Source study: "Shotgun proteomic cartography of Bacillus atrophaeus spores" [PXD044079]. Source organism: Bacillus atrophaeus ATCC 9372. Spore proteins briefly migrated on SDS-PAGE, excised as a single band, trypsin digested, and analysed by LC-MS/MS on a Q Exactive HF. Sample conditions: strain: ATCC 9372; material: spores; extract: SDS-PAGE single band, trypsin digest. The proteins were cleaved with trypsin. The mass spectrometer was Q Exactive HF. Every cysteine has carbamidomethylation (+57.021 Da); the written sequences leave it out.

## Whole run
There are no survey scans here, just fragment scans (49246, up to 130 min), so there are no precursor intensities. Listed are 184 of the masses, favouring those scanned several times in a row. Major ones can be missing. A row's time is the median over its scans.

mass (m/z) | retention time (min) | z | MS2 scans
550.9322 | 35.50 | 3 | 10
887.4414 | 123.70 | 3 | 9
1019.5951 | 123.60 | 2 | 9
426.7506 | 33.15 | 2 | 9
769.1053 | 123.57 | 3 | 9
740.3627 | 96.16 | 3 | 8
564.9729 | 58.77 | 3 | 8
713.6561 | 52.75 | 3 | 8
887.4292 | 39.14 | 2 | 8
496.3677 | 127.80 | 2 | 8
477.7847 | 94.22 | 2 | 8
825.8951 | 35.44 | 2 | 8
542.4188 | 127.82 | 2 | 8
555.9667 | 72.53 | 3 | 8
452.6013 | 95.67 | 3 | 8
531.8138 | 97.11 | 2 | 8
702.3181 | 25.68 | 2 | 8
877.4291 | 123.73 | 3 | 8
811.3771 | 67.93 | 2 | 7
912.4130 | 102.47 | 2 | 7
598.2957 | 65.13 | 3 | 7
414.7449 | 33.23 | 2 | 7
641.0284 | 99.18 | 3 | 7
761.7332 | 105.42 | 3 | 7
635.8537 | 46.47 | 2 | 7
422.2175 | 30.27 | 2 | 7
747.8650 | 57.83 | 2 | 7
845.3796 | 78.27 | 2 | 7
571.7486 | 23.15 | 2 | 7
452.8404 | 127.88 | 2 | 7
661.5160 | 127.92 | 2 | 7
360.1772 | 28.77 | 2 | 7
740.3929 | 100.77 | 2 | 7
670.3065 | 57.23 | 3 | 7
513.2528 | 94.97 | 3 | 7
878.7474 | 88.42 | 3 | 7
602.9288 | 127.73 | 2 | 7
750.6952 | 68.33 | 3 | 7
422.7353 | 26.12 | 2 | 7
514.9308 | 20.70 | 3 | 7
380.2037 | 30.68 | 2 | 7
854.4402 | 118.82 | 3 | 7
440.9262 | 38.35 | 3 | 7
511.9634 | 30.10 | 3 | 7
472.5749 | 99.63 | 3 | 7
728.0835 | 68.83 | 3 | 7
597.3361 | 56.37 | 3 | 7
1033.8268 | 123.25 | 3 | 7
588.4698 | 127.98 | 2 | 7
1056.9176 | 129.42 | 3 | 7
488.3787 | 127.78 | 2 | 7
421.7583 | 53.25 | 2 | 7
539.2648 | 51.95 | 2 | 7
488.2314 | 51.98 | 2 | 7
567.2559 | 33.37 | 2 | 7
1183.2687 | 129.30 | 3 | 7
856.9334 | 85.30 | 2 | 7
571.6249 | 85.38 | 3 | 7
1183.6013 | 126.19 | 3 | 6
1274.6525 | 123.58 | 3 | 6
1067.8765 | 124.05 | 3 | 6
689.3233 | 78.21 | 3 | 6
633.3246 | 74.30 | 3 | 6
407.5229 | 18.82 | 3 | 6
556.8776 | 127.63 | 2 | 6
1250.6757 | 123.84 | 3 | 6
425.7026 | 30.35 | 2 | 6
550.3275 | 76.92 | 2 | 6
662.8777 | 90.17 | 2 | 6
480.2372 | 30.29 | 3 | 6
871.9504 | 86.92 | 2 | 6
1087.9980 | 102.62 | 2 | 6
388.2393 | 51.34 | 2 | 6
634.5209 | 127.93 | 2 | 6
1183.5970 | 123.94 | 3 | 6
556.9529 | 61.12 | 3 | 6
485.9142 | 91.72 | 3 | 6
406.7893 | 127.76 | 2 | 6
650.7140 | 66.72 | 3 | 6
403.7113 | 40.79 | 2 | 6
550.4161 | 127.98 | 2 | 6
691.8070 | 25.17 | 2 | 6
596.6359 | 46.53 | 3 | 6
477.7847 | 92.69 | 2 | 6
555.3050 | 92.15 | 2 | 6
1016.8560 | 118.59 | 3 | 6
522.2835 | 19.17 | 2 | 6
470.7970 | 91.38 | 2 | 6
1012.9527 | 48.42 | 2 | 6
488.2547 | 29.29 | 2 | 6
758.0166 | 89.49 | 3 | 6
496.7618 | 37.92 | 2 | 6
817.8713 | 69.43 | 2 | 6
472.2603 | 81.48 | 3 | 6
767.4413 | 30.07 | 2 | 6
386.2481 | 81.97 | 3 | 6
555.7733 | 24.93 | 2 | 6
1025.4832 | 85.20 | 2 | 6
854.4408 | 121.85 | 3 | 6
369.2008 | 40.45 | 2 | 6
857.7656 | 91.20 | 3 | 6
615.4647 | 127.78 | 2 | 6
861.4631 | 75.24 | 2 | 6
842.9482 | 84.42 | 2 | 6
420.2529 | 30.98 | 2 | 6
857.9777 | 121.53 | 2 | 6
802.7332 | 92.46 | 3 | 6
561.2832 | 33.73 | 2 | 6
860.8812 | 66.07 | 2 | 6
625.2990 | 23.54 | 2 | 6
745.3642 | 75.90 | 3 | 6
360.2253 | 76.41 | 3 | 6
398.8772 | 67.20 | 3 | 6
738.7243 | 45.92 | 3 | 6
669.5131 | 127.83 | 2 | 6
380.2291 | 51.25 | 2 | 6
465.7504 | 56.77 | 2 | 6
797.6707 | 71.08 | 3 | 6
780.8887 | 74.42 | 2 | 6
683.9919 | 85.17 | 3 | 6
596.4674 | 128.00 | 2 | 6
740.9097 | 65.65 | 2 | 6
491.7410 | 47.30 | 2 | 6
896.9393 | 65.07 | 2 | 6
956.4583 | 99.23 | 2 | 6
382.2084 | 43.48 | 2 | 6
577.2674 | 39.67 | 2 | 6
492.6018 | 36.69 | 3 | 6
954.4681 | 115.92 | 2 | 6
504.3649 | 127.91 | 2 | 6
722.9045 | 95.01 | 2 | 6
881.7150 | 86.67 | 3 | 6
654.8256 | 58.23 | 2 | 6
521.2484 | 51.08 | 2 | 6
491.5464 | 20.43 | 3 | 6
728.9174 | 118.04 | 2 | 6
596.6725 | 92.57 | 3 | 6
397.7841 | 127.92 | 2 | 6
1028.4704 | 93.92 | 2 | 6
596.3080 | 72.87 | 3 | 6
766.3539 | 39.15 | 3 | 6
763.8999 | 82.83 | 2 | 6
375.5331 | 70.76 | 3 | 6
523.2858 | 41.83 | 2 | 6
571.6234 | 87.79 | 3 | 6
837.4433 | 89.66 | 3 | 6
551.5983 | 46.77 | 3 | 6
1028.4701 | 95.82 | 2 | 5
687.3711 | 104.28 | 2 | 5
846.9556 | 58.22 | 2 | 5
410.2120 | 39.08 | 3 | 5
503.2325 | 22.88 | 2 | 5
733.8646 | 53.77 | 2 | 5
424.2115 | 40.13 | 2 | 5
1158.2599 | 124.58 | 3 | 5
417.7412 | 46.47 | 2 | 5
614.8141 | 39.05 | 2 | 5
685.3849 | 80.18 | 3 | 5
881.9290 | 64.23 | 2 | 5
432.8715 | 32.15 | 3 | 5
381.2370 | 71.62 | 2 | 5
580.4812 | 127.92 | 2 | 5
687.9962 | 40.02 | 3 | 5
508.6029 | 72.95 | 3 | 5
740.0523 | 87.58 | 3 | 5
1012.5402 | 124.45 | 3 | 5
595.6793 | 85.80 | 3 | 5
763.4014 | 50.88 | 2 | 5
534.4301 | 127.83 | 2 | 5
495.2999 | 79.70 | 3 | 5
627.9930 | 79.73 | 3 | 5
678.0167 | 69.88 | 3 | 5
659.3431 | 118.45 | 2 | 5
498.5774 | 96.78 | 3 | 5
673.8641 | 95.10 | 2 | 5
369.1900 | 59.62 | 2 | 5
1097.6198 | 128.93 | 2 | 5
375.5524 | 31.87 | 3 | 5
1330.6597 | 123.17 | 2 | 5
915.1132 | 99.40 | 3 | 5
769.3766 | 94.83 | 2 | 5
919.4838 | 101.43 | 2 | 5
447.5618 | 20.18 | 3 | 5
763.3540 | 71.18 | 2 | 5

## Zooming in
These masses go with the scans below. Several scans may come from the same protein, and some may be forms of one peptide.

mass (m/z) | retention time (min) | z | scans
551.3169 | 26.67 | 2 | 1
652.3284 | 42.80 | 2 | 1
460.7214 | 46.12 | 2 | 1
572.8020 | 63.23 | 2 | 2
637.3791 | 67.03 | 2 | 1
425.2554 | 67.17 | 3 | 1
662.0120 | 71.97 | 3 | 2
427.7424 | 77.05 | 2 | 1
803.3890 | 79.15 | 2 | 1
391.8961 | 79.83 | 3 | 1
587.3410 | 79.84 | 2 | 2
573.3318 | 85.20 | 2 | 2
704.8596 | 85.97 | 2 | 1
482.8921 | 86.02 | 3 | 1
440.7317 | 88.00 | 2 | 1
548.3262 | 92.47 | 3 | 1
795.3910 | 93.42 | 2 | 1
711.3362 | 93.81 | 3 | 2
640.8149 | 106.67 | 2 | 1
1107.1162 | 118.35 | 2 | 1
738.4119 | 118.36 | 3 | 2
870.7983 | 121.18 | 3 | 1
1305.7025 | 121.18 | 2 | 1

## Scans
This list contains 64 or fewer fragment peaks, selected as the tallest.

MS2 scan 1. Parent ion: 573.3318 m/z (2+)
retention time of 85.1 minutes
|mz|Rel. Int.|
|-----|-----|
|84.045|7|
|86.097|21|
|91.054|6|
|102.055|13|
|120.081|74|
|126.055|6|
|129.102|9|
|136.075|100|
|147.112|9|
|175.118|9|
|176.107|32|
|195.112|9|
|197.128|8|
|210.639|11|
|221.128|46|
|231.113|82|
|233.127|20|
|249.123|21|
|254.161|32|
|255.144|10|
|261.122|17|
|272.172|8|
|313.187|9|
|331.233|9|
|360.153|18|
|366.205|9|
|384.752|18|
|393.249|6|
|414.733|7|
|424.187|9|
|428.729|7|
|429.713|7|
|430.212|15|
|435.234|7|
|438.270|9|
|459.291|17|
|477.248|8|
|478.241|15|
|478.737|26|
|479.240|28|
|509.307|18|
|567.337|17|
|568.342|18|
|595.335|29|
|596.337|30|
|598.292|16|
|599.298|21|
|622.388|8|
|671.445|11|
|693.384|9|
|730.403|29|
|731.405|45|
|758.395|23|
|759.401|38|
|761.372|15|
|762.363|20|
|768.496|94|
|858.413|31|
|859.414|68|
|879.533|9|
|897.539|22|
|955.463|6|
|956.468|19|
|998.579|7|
Putative peptide: FTEPVIQALK [very high]
From: lipoate--protein ligase (BATR1942_02735, A0ABM5LUJ0)
Fragment annotation: 768.496 (y7+), 231.113 (b2-H2O+), 120.081 (immonium F), 221.128 (a2+), 897.539 (y8+), 249.123 (b2+), 86.097 (immonium L/I), 384.752 (y7++), 360.153 (b3-H2O+), 509.307 (int PVIQA), 459.291 (y4+), 102.055 (immonium E), 671.445 (y6+), 147.112 (y1+), 879.533 (y8-H2O+), 129.102 (y1-H2O+), 438.270 (int PVIQ), 331.233 (y3+), 313.187 (int IQA), 622.388 (int PVIQAL), 998.579 (y9+), 84.045 (immonium E-H2O)

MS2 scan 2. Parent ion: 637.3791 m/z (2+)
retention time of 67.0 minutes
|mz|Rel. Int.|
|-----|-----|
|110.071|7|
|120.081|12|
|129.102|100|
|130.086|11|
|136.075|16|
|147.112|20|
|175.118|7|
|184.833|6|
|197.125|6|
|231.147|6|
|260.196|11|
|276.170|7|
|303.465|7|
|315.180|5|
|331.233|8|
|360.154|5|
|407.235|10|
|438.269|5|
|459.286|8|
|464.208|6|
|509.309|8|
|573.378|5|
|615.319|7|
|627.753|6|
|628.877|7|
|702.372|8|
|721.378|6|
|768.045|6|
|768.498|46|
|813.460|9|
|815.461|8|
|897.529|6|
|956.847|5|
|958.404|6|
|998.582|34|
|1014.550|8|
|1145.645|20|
Relative to scan 1, the neutral mass is about 128.09 Da heavier. Recurring here: scan 1's y1+, y3+, y4+, y7+, y8+ and y9+.
Putative peptide: KFTEPVIQALK [very high]
From: lipoate--protein ligase (BATR1942_02735, A0ABM5LUJ0)
Fragment annotation: 129.102 (y1-H2O+), 768.498 (y7+), 998.582 (y9+), 147.112 (y1+), 1145.645 (y10+), 120.081 (immonium F), 130.086 (y1-NH3+), 260.196 (y2+), 815.461 (b7+), 1014.550 (b9+), 702.372 (b6+), 459.286 (y4+), 331.233 (y3+), 276.170 (b2+), 628.877 (precursor-NH3++), 897.529 (y8+), 197.125 (int PV), 438.269 (int PVIQ)

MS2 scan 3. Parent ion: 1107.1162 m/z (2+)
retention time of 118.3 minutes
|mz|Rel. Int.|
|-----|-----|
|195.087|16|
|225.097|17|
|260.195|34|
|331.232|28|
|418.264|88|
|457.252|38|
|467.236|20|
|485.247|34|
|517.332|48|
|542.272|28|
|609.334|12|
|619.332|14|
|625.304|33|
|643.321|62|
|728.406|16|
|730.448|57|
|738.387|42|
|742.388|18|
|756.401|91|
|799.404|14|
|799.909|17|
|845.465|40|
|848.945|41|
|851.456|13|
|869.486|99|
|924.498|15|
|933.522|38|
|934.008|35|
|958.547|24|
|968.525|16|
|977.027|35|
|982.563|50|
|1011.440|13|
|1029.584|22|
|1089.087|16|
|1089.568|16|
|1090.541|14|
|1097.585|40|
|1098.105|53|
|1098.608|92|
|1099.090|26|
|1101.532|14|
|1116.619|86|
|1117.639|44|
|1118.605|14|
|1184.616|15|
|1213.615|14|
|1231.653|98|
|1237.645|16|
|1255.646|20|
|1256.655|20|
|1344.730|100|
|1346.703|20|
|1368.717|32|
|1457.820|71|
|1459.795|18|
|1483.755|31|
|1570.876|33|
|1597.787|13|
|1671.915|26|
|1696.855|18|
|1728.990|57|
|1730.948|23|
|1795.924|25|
Putative peptide: IFSHGTLLLDSAIDNVVSALK [very high]
From: lipoate--protein ligase (BATR1942_02735, A0ABM5LUJ0)
Fragment annotation: 1344.730 (y13+), 869.486 (b8+), 1231.653 (y12+), 1098.608 (precursor-NH3++), 756.401 (b7+), 418.264 (y4+), 1116.619 (y11+), 1457.820 (y14+), 643.321 (b6+), 730.448 (y7+), 1728.990 (y17+), 1098.105 (precursor-H2O++), 982.563 (b9+), 517.332 (y5+), 738.387 (b7-H2O+), 848.945 (b16++), 845.465 (y8+), 1097.585 (b10+), 457.252 (a4+), 933.522 (y18++), 977.027 (y19++), 260.195 (y2+), 485.247 (b4+), 1570.876 (y15+), 625.304 (b6-H2O+), 1368.717 (b13+), 1483.755 (b14+), 542.272 (b5+), 331.232 (y3+), 1671.915 (y16+), 1795.924 (b17+), 958.547 (y9+), 1029.584 (y10+), 1256.655 (b12+ iso1), 1255.646 (b12+), 467.236 (b4-H2O+), 1696.855 (b16+), 742.388 (b14++), 225.097 (int SH), 799.909 (b15++ iso1), 968.525 (b19-H2O++), 1237.645 (b12-H2O+), 728.406 (a7+), 195.087 (int HG), 924.498 (y18-H2O++), 1184.616 (b11+), 799.404 (b15++), 1213.615 (y12-H2O+), 619.332 (b12-H2O++), 851.456 (b8-H2O+), 1597.787 (b15+)

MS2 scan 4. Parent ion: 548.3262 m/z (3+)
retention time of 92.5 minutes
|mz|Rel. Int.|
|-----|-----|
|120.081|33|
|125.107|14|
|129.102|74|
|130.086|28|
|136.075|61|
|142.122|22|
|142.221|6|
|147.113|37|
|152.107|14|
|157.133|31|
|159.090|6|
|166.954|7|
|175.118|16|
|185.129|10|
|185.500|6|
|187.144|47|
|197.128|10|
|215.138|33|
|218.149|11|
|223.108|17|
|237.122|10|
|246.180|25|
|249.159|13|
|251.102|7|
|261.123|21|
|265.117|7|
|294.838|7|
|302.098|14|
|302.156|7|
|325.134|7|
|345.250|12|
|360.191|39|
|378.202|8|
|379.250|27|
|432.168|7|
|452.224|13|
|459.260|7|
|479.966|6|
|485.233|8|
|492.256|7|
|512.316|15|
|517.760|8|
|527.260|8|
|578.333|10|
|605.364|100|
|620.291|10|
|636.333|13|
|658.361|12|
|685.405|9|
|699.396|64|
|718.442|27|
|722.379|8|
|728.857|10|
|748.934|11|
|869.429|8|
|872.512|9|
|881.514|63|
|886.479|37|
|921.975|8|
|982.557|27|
Putative peptide: RFPIGSIDLRLEVK [high]
From: lipoate--protein ligase (BATR1942_02735, A0ABM5LUJ0)
Fragment annotation: 129.102 (y1-H2O+), 699.396 (b12++), 886.479 (b8+), 147.113 (y1+), 120.081 (immonium F), 130.086 (y1-NH3+), 379.250 (y6++), 246.180 (y2+), 512.316 (int LRLE), 658.361 (b6+), 748.934 (b13++), 578.333 (b10++), 872.512 (y7+)

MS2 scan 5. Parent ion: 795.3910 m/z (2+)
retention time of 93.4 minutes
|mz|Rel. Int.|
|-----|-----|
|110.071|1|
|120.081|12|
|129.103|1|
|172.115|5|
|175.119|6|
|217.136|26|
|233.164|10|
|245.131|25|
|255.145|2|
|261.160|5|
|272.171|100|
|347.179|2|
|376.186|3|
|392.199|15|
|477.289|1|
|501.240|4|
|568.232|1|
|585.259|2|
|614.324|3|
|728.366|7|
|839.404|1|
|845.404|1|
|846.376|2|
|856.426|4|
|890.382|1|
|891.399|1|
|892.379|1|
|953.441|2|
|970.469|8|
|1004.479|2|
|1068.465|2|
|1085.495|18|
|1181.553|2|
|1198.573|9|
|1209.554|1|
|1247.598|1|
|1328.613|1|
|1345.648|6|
Putative peptide: MLFIDNQNINDPR [very high]
From: lipoate--protein ligase (BATR1942_02735, A0ABM5LUJ0)
Fragment annotation: 272.171 (y2+), 217.136 (a2+), 245.131 (b2+), 1085.495 (y9+), 392.199 (b3+), 120.081 (immonium F), 233.164 (int LF-CO), 1198.573 (y10+), 970.469 (y8+), 728.366 (y6+), 1345.648 (y11+), 175.119 (y1+), 261.160 (int LF), 501.240 (y4+), 856.426 (y7+), 614.324 (y5+), 376.186 (int FID), 1068.465 (y9-NH3+), 255.145 (y2-NH3+), 953.441 (y8-NH3+), 1181.553 (y10-NH3+), 1328.613 (y11-NH3+), 839.404 (y7-NH3+)

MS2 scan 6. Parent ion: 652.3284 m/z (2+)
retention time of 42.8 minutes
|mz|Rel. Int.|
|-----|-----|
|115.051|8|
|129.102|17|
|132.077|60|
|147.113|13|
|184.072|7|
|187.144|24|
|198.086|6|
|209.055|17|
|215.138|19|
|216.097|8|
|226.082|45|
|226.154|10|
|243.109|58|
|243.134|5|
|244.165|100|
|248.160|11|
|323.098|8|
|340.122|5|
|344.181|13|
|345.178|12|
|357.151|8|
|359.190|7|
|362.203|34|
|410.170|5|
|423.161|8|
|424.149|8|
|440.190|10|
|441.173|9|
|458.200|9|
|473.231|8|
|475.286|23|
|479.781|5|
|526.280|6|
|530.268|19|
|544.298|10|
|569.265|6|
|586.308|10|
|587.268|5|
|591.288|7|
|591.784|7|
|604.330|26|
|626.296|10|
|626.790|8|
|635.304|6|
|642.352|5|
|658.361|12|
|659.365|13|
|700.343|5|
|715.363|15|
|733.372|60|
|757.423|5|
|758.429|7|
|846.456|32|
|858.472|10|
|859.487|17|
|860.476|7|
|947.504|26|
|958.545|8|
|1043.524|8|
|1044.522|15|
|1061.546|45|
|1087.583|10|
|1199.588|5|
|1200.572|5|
Putative peptide: NQNTIEEINTK [very high]
From: lipoate--protein ligase (BATR1942_02735, A0ABM5LUJ0)
Fragment annotation: 733.372 (y6+), 243.109 (b2+), 226.082 (b2-NH3+), 1061.546 (y9+), 362.203 (y3+), 846.456 (y7+), 604.330 (y5+), 947.504 (y8+), 475.286 (y4+), 129.102 (y1-H2O+), 1044.522 (y9-NH3+), 715.363 (y6-H2O+), 147.113 (y1+), 345.178 (y3-NH3+), 248.160 (y2+), 440.190 (b4-H2O+), 458.200 (b4+), 441.173 (b4-NH3+), 216.097 (int NT), 357.151 (b3+), 198.086 (int NT-H2O), 340.122 (b3-NH3+), 243.134 (int IE)
Probable co-eluting peptide: TLEVTVKGPGSGR (2+), giving 215.138 (b2+), 344.181 (b3+), 530.268 (y6+), 544.298 (b5+), 658.361 (y7+)

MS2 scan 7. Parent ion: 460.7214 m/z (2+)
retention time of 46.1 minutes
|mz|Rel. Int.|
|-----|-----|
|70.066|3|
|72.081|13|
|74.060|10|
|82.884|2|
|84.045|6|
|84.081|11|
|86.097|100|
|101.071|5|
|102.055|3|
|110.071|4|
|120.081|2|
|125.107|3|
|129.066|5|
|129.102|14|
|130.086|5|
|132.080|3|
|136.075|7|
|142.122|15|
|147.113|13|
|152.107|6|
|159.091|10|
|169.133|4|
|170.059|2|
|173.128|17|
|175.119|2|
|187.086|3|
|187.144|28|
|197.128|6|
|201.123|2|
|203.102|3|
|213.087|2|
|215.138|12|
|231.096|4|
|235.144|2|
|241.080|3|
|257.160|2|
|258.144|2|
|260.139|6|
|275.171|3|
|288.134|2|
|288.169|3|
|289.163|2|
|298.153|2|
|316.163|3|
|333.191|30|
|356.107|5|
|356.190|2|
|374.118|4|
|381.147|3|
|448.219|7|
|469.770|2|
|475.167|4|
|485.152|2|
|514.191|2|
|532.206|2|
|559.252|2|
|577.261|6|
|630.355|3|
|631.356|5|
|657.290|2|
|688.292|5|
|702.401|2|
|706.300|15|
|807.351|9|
Putative peptide: LTEEDWK [very high]
From: lipoate--protein ligase (BATR1942_02735, A0ABM5LUJ0)
Fragment annotation: 86.097 (immonium L/I), 333.191 (y2+), 187.144 (a2+), 706.300 (y5+), 129.102 (y1-H2O+), 147.113 (y1+), 215.138 (b2+), 84.081 (immonium K-NH3), 74.060 (immonium T), 159.091 (immonium W), 807.351 (y6+), 448.219 (y3+), 84.045 (immonium E-H2O), 197.128 (b2-H2O+), 577.261 (y4+), 130.086 (y1-NH3+), 356.107 (int EED-H2O), 688.292 (y5-H2O+), 231.096 (int TE), 475.167 (int TEED), 374.118 (int EED), 102.055 (immonium E), 316.163 (y2-NH3+), 203.102 (int TE-CO), 213.087 (int TE-H2O), 559.252 (y4-H2O+)

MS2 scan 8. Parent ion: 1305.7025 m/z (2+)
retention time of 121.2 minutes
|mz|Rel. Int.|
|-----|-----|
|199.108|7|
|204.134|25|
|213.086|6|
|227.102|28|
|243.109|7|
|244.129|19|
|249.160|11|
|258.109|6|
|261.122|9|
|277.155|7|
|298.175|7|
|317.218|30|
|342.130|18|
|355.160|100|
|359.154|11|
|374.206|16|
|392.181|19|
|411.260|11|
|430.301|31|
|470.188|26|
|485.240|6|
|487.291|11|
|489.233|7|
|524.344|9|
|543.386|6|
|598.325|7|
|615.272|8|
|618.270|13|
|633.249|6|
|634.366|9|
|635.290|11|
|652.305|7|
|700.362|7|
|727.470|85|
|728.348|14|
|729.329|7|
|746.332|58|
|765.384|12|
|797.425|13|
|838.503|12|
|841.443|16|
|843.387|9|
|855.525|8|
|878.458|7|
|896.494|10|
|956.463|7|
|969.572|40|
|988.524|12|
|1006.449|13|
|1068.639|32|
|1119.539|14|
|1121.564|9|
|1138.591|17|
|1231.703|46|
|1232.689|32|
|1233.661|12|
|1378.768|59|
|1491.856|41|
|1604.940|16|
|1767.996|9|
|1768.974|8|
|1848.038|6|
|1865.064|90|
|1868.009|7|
Putative peptide: YLDPEQPYLLFYVNQPSIIIGK [very high]
From: lipoate--protein ligase (BATR1942_02735, A0ABM5LUJ0)
Fragment annotation: 355.160 (int PEQ), 1865.064 (y16+), 727.470 (y7+), 1378.768 (y12+), 746.332 (b6+), 1231.703 (y11+), 1491.856 (y13+), 969.572 (y9+), 1068.639 (y10+), 430.301 (y4+), 317.218 (y3+), 227.102 (int PE), 470.188 (int DPEQ), 204.134 (y2+), 392.181 (b3+), 342.130 (int DPE), 1604.940 (y14+), 374.206 (int PYL), 1119.539 (b9+), 797.425 (int PYLLFY), 1006.449 (b8+), 618.270 (b5+), 838.503 (y8-NH3+), 249.160 (a2+), 411.260 (int PSII), 487.291 (int PYLL), 524.344 (int PSIII), 843.387 (b7+), 261.122 (int PY), 1767.996 (y15+), 855.525 (y8+), 615.272 (int PEQPY), 199.108 (int PE-CO), 489.233 (b4+), 277.155 (b2+), 298.175 (int PSI), 243.109 (int NQ), 258.109 (int EQ), 1848.038 (y16-NH3+), 543.386 (y5+), 213.086 (int DP)

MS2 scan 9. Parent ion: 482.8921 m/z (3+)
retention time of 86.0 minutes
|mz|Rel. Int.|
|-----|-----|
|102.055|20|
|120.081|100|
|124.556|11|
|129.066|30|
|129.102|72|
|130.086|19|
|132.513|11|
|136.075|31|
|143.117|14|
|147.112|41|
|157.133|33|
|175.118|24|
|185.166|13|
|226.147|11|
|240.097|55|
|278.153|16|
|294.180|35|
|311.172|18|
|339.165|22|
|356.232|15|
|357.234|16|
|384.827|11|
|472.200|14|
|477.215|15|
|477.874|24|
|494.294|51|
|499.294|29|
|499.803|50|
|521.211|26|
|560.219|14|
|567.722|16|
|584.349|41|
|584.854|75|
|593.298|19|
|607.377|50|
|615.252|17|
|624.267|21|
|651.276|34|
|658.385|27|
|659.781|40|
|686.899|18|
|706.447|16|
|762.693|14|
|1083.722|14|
Putative peptide: KAIADALEGFDMK and a calcium ion in place of two protons (+37.947 Da), position not fixed by the fragments [high]
From: lipoate--protein ligase (BATR1942_02735, A0ABM5LUJ0)
Fragment annotation: 120.081 (immonium F), 129.102 (y1-H2O+), 147.112 (y1+), 659.781 (y12++), 651.276 (y12-NH3++), 499.294 (b5+), 624.267 (y11++), 130.086 (y1-NH3+), 615.252 (y11-H2O++), 278.153 (y2+), 567.722 (y10++), 477.215 (precursor-NH3+++)

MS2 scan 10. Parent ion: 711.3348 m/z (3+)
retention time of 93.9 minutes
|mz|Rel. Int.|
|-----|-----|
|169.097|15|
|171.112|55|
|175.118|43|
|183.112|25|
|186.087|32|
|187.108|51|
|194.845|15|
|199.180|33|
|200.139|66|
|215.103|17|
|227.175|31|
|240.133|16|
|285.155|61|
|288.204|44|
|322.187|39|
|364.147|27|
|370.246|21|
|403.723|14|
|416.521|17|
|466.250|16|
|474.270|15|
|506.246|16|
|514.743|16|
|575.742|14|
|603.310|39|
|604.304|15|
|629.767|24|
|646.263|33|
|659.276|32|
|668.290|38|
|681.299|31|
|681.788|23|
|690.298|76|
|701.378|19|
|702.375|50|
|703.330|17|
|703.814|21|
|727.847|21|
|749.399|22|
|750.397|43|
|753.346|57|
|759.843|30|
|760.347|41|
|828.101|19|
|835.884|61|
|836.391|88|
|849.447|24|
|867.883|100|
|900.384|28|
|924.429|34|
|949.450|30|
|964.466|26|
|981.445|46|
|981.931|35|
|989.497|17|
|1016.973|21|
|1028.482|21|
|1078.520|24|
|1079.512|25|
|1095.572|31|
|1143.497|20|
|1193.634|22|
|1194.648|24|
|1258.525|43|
Putative peptide: VANISEFLDDKM(+15.99)STNEFR [very high]
From: lipoate--protein ligase (BATR1942_02735, A0ABM5LUJ0)
Fragment annotation: 867.883 (y14++), 836.391 (y7-CH4SO+), 285.155 (b3+), 835.884 (y14-CH4SO++), 753.346 (y6+), 171.112 (b2+), 981.445 (y16++), 175.118 (y1+), 1258.525 (y10+), 760.347 (y12++ iso1), 322.187 (y2+), 924.429 (y15++), 949.450 (y16-CH4SO++), 759.843 (y12++), 900.384 (y7+), 364.147 (int SEF), 1079.512 (y9-CH4SO+), 629.767 (y10++), 727.847 (y12-CH4SO++), 1016.973 (y17++), 1028.482 (y8+), 1143.497 (y9+), 989.497 (b9+), 514.743 (y8++)

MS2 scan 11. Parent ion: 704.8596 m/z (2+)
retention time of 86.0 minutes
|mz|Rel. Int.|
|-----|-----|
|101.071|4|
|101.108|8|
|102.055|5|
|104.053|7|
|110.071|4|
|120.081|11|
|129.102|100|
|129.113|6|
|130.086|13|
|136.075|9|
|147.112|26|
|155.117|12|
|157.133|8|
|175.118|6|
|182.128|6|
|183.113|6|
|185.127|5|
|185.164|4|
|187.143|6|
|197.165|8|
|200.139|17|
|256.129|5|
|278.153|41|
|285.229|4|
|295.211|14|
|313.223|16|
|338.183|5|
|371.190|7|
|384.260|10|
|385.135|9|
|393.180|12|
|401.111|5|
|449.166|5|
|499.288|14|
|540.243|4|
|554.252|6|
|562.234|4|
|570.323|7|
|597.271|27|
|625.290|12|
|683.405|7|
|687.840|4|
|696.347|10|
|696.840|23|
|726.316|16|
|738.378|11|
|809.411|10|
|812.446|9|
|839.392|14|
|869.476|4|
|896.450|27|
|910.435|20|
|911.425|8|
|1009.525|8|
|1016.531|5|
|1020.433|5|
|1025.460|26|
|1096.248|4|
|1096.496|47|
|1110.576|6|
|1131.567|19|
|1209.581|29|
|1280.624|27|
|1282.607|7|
Against scan 9, the neutral mass is about 37.95 Da lighter. The peaks in common include scan 9's b5+, y1+ and y2+.
Putative peptide: KAIADALEGFDMK [very high]
From: lipoate--protein ligase (BATR1942_02735, A0ABM5LUJ0)
Fragment annotation: 129.102 (y1-H2O+), 1096.496 (y10+), 278.153 (y2+), 1209.581 (y11+), 597.271 (y5+), 1280.624 (y12+), 1025.460 (y9+), 147.112 (y1+), 910.435 (y8+), 1131.567 (b11+), 200.139 (b2+), 313.223 (b3+), 726.316 (y6+), 839.392 (y7+), 295.211 (b3-H2O+), 499.288 (b5+), 130.086 (y1-NH3+), 393.180 (y3+), 120.081 (immonium F), 384.260 (b4+), 696.347 (precursor-NH3++), 812.446 (b8+), 101.108 (a1+), 157.133 (int AI-CO), 104.053 (immonium M), 371.190 (int AIAD), 683.405 (b7+), 570.323 (b6+), 182.128 (b2-H2O+), 183.113 (b2-NH3+), 185.127 (int AI), 1016.531 (b10+), 102.055 (immonium E), 449.166 (int EGFD), 285.229 (a3+), 540.243 (y4+), 869.476 (b9+)

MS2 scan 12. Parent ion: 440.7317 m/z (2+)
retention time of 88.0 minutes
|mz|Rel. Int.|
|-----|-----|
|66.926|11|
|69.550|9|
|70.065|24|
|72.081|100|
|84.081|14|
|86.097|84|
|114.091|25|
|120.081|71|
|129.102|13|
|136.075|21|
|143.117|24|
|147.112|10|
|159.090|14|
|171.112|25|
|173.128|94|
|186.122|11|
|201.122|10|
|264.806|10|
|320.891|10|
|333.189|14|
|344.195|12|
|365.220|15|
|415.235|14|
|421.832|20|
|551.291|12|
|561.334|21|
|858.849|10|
Putative peptide: SLEAFWK [high]
From: 5-methyltetrahydropteroyltriglutamate--homocysteine methyltransferase (metE, A0ABM5LVX2)
Fragment annotation: 173.128 (a2+), 86.097 (immonium L/I), 120.081 (immonium F), 84.081 (immonium K-NH3), 159.090 (immonium W), 333.189 (y2+), 129.102 (y1-H2O+), 551.291 (y4+), 201.122 (b2+), 147.112 (y1+)

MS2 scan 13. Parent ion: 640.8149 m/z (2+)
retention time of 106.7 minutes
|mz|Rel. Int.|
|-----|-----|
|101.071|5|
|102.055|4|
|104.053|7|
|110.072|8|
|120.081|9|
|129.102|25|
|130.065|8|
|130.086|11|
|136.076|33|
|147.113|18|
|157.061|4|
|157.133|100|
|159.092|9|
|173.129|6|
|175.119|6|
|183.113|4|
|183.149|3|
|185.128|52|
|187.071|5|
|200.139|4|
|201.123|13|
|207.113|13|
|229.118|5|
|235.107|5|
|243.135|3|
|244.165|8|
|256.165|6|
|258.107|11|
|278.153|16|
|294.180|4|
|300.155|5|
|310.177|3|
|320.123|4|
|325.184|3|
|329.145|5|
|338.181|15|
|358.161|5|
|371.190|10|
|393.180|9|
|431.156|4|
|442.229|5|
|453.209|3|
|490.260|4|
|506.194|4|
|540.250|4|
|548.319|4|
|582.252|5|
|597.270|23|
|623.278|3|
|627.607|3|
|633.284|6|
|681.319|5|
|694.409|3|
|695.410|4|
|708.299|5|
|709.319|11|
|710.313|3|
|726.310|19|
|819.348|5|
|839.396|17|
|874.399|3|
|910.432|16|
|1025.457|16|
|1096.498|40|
Against scan 11, the neutral mass is about 128.09 Da lighter. Recurring here: scan 11's y3+, y4+, y5+, y6+, y7+, y8+, y9+ and y10+. Moved by the same mass: that scan's b3+ to 185.128 (b2+ here), b4+ to 256.165 (b3+ here), b5+ to 371.190 (b4+ here), b6+ to 442.229 (b5+ here).
Putative peptide: AIADALEGFDMK [very high]
From: lipoate--protein ligase (BATR1942_02735, A0ABM5LUJ0)
Fragment annotation: 157.133 (a2+), 185.128 (b2+), 1096.498 (y10+), 129.102 (y1-H2O+), 597.270 (y5+), 726.310 (y6+), 147.113 (y1+), 839.396 (y7+), 278.153 (y2+), 910.432 (y8+), 1025.457 (y9+), 258.107 (int ADA), 130.086 (y1-NH3+), 371.190 (b4+), 120.081 (immonium F), 393.180 (y3+), 104.053 (immonium M), 256.165 (b3+), 708.299 (y6-H2O+), 187.071 (int AD), 442.229 (b5+), 300.155 (int IAD), 320.123 (int GFD), 540.250 (y4+), 102.055 (immonium E), 243.135 (int LE)

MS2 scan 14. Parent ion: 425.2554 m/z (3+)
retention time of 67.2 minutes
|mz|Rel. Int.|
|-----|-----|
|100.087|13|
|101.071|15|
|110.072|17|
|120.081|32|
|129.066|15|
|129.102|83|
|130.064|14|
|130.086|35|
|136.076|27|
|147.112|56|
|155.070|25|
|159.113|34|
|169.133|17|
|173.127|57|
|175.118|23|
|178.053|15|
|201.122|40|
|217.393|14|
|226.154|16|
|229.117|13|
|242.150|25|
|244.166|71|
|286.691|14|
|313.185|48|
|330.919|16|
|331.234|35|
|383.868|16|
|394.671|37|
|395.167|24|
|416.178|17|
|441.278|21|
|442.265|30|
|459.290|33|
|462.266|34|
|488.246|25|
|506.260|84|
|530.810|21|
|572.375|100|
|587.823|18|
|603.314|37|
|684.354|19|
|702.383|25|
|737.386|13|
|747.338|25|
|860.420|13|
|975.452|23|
Same neutral mass as scan 2, in a different charge state and at about the same time. The peaks in common include that scan's b6+, y1+, y3+ and y4+.
Putative peptide: KFTEPVIQALK [very high]
From: lipoate--protein ligase (BATR1942_02735, A0ABM5LUJ0)
Fragment annotation: 572.375 (y5+), 506.260 (b4+), 129.102 (y1-H2O+), 147.112 (y1+), 313.185 (int IQA), 603.314 (b5+), 331.234 (y3+), 130.086 (y1-NH3+), 459.290 (y4+), 120.081 (immonium F), 442.265 (y4-NH3+), 702.383 (b6+), 488.246 (b4-H2O+), 441.278 (y4-H2O+), 101.071 (immonium Q), 286.691 (y5++)

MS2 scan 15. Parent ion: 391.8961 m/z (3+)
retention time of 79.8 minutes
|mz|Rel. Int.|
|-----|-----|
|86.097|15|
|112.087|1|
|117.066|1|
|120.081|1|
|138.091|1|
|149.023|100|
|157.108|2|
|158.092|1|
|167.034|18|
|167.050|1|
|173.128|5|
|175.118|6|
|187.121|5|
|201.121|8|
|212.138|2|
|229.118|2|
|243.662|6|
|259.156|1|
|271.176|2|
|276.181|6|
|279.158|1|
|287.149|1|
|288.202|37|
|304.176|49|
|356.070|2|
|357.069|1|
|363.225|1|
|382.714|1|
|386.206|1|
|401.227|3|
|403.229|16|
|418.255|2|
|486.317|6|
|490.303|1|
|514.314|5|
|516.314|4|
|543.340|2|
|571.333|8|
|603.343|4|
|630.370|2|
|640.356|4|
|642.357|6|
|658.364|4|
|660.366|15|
Putative peptide: RFPIGSIDLR [very high]
From: lipoate--protein ligase (BATR1942_02735, A0ABM5LUJ0)
Fragment annotation: 304.176 (b2+), 288.202 (y2+), 403.229 (y3+), 86.097 (immonium L/I), 660.366 (y6+), 201.121 (b3++), 571.333 (b5+), 642.357 (y6-H2O+), 175.118 (y1+), 486.317 (a4+), 276.181 (a2+), 514.314 (b4+), 603.343 (y5+), 516.314 (y4+), 658.364 (b6+), 640.356 (b6-H2O+), 401.227 (b3+), 157.108 (y1-H2O+), 543.340 (a5+), 229.118 (int ID), 271.176 (y2-NH3+), 630.370 (a6+), 112.087 (immonium R-NH3), 158.092 (y1-NH3+), 120.081 (immonium F), 287.149 (b2-NH3+), 386.206 (y3-NH3+)

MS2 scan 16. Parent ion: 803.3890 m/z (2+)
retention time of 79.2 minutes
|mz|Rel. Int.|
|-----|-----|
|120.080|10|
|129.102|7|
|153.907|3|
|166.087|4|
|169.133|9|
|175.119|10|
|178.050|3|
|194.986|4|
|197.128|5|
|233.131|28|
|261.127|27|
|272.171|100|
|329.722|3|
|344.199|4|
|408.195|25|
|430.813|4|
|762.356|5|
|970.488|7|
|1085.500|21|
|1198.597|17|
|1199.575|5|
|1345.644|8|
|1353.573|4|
Compared with scan 5, the neutral mass is about 16.00 Da heavier. Shared peaks include scan 5's y1+, y2+, y9+, y10+ and y11+. Shifted by that mass: that scan's b2+ to 261.127, b3+ to 408.195.
Putative peptide: M(+15.99)LFIDNQNINDPR [very high]
From: lipoate--protein ligase (BATR1942_02735, A0ABM5LUJ0)
Fragment annotation: 272.171 (y2+), 233.131 (a2+), 261.127 (b2+), 408.195 (b3+), 1085.500 (y9+), 1198.597 (y10+), 175.119 (y1+), 120.080 (immonium F), 1345.644 (y11+), 197.128 (b2-CH4SO+), 344.199 (b3-CH4SO+)

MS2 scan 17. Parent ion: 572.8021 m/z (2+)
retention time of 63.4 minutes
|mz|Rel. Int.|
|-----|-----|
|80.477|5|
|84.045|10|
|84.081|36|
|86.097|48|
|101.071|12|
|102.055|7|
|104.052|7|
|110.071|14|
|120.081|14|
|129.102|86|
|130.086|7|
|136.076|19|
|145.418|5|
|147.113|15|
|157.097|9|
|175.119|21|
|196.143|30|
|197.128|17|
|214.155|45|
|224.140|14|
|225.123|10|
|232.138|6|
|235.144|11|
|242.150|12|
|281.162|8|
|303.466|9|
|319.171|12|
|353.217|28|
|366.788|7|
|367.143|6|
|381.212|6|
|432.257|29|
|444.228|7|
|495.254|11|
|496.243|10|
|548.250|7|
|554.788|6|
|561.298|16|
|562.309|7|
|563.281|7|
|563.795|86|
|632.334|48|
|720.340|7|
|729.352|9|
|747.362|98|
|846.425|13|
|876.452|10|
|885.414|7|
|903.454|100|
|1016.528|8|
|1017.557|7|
Putative peptide: QLGVDAELSGR [very high]
From: lipoate--protein ligase (BATR1942_02735, A0ABM5LUJ0)
Fragment annotation: 903.454 (y9+), 747.362 (y7+), 129.102 (int GV-CO), 563.795 (precursor-H2O++), 632.334 (y6+), 86.097 (immonium L/I), 214.155 (a2+), 432.257 (y4+), 175.119 (y1+), 561.298 (y5+), 224.140 (b2-H2O+), 846.425 (y8+), 319.171 (y3+), 242.150 (b2+), 101.071 (a1+), 495.254 (b5-H2O+), 496.243 (b5-NH3+), 84.045 (immonium E-H2O), 225.123 (b2-NH3+), 157.097 (int GV), 729.352 (y7-H2O+), 1016.528 (y10+), 281.162 (b3-H2O+), 102.055 (immonium E), 381.212 (b4-NH3+), 232.138 (y2+)

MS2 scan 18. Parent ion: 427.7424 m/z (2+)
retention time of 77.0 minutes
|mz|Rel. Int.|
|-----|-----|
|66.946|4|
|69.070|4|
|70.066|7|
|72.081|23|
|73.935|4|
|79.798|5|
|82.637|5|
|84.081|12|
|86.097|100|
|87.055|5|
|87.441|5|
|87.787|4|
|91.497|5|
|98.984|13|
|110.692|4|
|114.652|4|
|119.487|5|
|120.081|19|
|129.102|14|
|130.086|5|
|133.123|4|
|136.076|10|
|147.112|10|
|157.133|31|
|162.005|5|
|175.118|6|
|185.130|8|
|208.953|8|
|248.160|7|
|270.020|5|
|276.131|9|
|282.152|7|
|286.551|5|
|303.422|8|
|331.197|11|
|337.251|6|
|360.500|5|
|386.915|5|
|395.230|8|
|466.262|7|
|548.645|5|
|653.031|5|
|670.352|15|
Putative peptide: LAGFAFTK [very high]
From: 5-methyltetrahydropteroyltriglutamate--homocysteine methyltransferase (metE, A0ABM5LVX2)
Fragment annotation: 86.097 (immonium L/I), 157.133 (a2+), 120.081 (immonium F), 670.352 (y6+), 129.102 (y1-H2O+), 84.081 (immonium K-NH3), 147.112 (y1+), 276.131 (int AGF), 185.130 (b2+), 395.230 (y3+), 466.262 (y4+), 248.160 (y2+), 130.086 (y1-NH3+)

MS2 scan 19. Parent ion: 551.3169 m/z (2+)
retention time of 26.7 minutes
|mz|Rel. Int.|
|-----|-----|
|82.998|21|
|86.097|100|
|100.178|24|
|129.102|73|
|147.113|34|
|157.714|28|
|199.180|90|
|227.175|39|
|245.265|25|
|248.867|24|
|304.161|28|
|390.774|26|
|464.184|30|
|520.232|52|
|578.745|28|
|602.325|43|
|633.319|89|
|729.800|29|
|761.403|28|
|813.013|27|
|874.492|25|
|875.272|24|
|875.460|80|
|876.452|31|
Putative peptide: IINKISEER [very high]
From: lipoate--protein ligase (BATR1942_02735, A0ABM5LUJ0)
Fragment annotation: 86.097 (immonium L/I), 199.180 (a2+), 633.319 (y5+), 875.460 (y7+), 520.232 (y4+), 227.175 (b2+), 304.161 (y2+), 761.403 (y6+)

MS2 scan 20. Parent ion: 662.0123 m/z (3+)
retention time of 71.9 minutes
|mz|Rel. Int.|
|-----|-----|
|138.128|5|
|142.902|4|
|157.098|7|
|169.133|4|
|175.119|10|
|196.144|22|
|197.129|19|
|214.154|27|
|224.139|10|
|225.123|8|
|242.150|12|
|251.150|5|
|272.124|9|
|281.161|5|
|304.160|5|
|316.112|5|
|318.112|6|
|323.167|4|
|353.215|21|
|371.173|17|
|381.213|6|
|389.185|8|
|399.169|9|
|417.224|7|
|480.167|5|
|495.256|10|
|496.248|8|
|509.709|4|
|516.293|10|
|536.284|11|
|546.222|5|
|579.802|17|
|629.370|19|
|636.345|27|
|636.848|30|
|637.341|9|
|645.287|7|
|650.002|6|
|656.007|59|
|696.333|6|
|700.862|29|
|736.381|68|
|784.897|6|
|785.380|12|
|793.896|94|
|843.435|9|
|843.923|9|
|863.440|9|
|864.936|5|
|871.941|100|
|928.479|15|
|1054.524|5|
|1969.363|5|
Putative peptide: QLGVDAELSGRNDIVANGR [very high]
From: lipoate--protein ligase (BATR1942_02735, A0ABM5LUJ0)
Fragment annotation: 871.941 (y17++), 793.896 (y15++), 736.381 (y14++), 656.007 (precursor-H2O+++), 636.848 (y12++ iso1), 700.862 (y13++), 636.345 (y12++), 214.154 (a2+), 629.370 (y6+), 579.802 (y11++), 928.479 (y18++), 785.380 (y15-NH3++), 242.150 (b2+), 536.284 (y10++), 516.293 (y5+), 224.139 (b2-H2O+), 175.119 (y1+), 495.256 (b5-H2O+), 272.124 (int GVD), 843.435 (y16++), 863.440 (y17-NH3++), 225.123 (b2-NH3+), 496.248 (b5-NH3+), 417.224 (y4+), 157.098 (int GV), 784.897 (y15-H2O++), 381.213 (b4-NH3+), 281.161 (b3-H2O+), 1054.524 (y10-NH3+), 316.112 (int DAE)

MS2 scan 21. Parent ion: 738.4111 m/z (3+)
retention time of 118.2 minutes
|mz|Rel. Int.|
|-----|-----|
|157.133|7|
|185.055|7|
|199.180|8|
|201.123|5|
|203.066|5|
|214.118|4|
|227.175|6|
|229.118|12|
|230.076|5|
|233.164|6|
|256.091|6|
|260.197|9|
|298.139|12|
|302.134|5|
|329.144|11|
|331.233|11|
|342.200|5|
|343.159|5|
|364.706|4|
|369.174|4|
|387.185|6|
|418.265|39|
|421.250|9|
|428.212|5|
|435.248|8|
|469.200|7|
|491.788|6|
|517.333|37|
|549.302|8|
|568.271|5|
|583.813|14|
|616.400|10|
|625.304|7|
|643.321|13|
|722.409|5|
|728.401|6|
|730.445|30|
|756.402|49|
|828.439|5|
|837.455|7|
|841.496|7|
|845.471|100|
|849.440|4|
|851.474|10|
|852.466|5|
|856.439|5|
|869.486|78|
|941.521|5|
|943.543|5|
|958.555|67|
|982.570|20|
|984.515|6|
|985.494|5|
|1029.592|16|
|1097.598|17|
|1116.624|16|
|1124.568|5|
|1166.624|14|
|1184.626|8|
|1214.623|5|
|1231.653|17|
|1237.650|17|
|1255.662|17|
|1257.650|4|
Same neutral mass as scan 3, at another charge and at about the same time. The peaks in common include scan 3's y4+, y5+, y7+, y8+, y9+, y10+, y11+ and y12+.
Putative peptide: IFSHGTLLLDSAIDNVVSALK [very high]
From: lipoate--protein ligase (BATR1942_02735, A0ABM5LUJ0)
Fragment annotation: 845.471 (y8+), 869.486 (b8+), 958.555 (y9+), 756.402 (b7+), 418.265 (y4+), 517.333 (y5+), 730.445 (y7+), 982.570 (b9+), 1237.650 (b12-H2O+), 1255.662 (b12+), 1097.598 (b10+), 1231.653 (y12+), 1029.592 (y10+), 1116.624 (y11+), 583.813 (b11-H2O++), 1166.624 (b11-H2O+), 643.321 (b6+), 229.118 (int LD), 329.144 (int DNV), 331.233 (y3+), 616.400 (y6+), 851.474 (b8-H2O+), 260.197 (y2+), 549.302 (b10++), 199.180 (int LL-CO), 1184.626 (b11+), 435.248 (b8++), 841.496 (a8+), 185.055 (int DS-H2O), 625.304 (b6-H2O+), 227.175 (int LL), 491.788 (b9++), 387.185 (int LDSA), 233.164 (a2+), 201.123 (y4-NH3++), 828.439 (y8-NH3+), 1214.623 (y12-NH3+), 203.066 (int DS), 342.200 (int LLD), 428.212 (int DNVV), 941.521 (y9-NH3+), 230.076 (int DN), 343.159 (int IDN), 214.118 (int NV)

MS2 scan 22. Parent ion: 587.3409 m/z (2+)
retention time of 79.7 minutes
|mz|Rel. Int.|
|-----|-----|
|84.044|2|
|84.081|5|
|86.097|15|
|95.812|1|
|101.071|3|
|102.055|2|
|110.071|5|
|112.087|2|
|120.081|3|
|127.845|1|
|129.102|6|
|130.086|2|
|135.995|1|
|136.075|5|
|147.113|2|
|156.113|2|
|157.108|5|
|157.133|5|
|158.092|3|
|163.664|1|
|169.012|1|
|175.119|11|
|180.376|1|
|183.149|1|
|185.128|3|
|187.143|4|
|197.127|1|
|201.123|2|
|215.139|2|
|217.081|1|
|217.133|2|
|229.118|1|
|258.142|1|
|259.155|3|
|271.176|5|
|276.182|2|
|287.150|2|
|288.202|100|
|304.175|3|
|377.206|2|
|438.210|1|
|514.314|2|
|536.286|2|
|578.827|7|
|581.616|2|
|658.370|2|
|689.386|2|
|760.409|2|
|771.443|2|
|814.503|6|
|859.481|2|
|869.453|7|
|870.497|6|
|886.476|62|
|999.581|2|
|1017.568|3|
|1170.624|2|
The same neutral mass as scan 15, at another charge and at about the same time. Shared peaks include scan 15's b2+, b4+, b6+, y1+ and y2+.
Putative peptide: RFPIGSIDLR [very high]
From: lipoate--protein ligase (BATR1942_02735, A0ABM5LUJ0)
Fragment annotation: 288.202 (y2+), 886.476 (b8+), 86.097 (immonium L/I), 175.119 (y1+), 578.827 (precursor-NH3++), 869.453 (b8-NH3+), 870.497 (y8+), 157.108 (y1-H2O+), 271.176 (y2-NH3+), 1017.568 (y9+), 304.175 (b2+), 158.092 (y1-NH3+), 120.081 (immonium F), 287.150 (b2-NH3+), 112.087 (immonium R-NH3), 201.123 (int SI), 771.443 (b7+), 276.182 (a2+), 999.581 (b9+), 658.370 (b6+), 514.314 (b4+), 229.118 (int ID), 258.142 (int IGS)

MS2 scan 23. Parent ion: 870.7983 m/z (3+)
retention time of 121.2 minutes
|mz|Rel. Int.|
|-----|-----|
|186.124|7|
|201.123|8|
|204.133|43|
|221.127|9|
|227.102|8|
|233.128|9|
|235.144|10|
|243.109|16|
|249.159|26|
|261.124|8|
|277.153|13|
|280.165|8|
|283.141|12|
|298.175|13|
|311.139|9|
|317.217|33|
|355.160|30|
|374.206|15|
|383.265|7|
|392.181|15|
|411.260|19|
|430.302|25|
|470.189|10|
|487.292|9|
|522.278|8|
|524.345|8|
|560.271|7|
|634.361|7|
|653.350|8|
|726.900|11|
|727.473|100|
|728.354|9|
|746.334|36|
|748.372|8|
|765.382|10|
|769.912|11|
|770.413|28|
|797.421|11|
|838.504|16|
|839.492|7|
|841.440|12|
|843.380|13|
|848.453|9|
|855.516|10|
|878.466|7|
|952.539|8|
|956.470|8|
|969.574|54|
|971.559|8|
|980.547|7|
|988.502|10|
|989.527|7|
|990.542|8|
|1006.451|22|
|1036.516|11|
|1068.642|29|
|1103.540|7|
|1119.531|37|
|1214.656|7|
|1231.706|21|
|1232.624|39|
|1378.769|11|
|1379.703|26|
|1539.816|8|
The same neutral mass as scan 8, at another charge and at about the same time. Recurring here: scan 8's y3+, y4+, y7+, y8+, y9+, y10+, y11+ and y12+.
Putative peptide: YLDPEQPYLLFYVNQPSIIIGK [very high]
From: lipoate--protein ligase (BATR1942_02735, A0ABM5LUJ0)
Fragment annotation: 727.473 (y7+), 969.574 (y9+), 204.133 (y2+), 1232.624 (b10+), 1119.531 (b9+), 746.334 (b6+), 317.217 (y3+), 355.160 (int PEQ), 1068.642 (y10+), 249.159 (a2+), 1379.703 (b11+), 430.302 (y4+), 1006.451 (b8+), 1231.706 (y11+), 411.260 (int PSII), 243.109 (int NQ), 838.504 (y8-NH3+), 374.206 (int PYL), 392.181 (b3+), 298.175 (int PSI), 277.153 (b2+), 843.380 (b7+), 283.141 (int FY-CO), 1378.769 (y12+), 797.421 (int PYLLFY), 855.516 (y8+), 470.189 (int DPEQ), 487.292 (int PYLL), 311.139 (int FY), 233.128 (int PY-CO), 524.345 (int PSIII), 952.539 (y9-NH3+), 261.124 (int PY), 201.123 (int SI), 227.102 (int PE), 280.165 (int PSI-H2O), 1214.656 (y11-NH3+), 634.361 (int PYLLF), 186.124 (y2-H2O+)

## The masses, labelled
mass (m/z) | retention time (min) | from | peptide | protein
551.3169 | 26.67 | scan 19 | IINKISEER | lipoate--protein ligase (A0ABM5LUJ0)
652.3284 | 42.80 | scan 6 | NQNTIEEINTK | lipoate--protein ligase (A0ABM5LUJ0)
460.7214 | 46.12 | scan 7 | LTEEDWK | lipoate--protein ligase (A0ABM5LUJ0)
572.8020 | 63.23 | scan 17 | QLGVDAELSGR | lipoate--protein ligase (A0ABM5LUJ0)
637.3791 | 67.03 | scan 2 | KFTEPVIQALK | lipoate--protein ligase (A0ABM5LUJ0)
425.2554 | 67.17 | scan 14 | KFTEPVIQALK | lipoate--protein ligase (A0ABM5LUJ0)
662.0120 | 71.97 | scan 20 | QLGVDAELSGRNDIVANGR | lipoate--protein ligase (A0ABM5LUJ0)
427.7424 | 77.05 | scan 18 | LAGFAFTK | metE
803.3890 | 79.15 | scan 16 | M(+15.99)LFIDNQNINDPR | lipoate--protein ligase (A0ABM5LUJ0)
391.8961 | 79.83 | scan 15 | RFPIGSIDLR | lipoate--protein ligase (A0ABM5LUJ0)
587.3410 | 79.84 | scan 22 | RFPIGSIDLR | lipoate--protein ligase (A0ABM5LUJ0)
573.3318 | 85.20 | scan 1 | FTEPVIQALK | lipoate--protein ligase (A0ABM5LUJ0)
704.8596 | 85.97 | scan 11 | KAIADALEGFDMK | lipoate--protein ligase (A0ABM5LUJ0)
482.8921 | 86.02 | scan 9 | KAIADALEGFDMK, carrying a calcium ion in place of two protons (+37.947 Da) at an undetermined site | lipoate--protein ligase (A0ABM5LUJ0)
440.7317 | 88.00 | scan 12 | SLEAFWK | metE
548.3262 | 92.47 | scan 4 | RFPIGSIDLRLEVK | lipoate--protein ligase (A0ABM5LUJ0)
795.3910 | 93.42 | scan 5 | MLFIDNQNINDPR | lipoate--protein ligase (A0ABM5LUJ0)
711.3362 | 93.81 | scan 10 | VANISEFLDDKM(+15.99)STNEFR | lipoate--protein ligase (A0ABM5LUJ0)
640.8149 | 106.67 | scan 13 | AIADALEGFDMK | lipoate--protein ligase (A0ABM5LUJ0)
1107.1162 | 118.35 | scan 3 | IFSHGTLLLDSAIDNVVSALK | lipoate--protein ligase (A0ABM5LUJ0)
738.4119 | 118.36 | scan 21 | IFSHGTLLLDSAIDNVVSALK | lipoate--protein ligase (A0ABM5LUJ0)
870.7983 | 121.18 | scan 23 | YLDPEQPYLLFYVNQPSIIIGK | lipoate--protein ligase (A0ABM5LUJ0)
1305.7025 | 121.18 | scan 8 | YLDPEQPYLLFYVNQPSIIIGK | lipoate--protein ligase (A0ABM5LUJ0)

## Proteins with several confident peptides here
- Scans 1, 2, 3, 4, 5, 6, 7, 8, 9, 10, 11, 13, 14, 15, 16, 17, 19, 20, 21, 22 and 23: 15 peptides of lipoate--protein ligase (BATR1942_02735, A0ABM5LUJ0). These scans cover residues 1-13, 25-57, 101-130, 144-164, 182-199, 220-235, 256-269 and 303-315 of its 331 residues.
- Scans 12 and 18: 2 peptides of 5-methyltetrahydropteroyltriglutamate--homocysteine methyltransferase (metE, A0ABM5LVX2). These scans cover residues 23-29 and 502-509 of its 762 residues.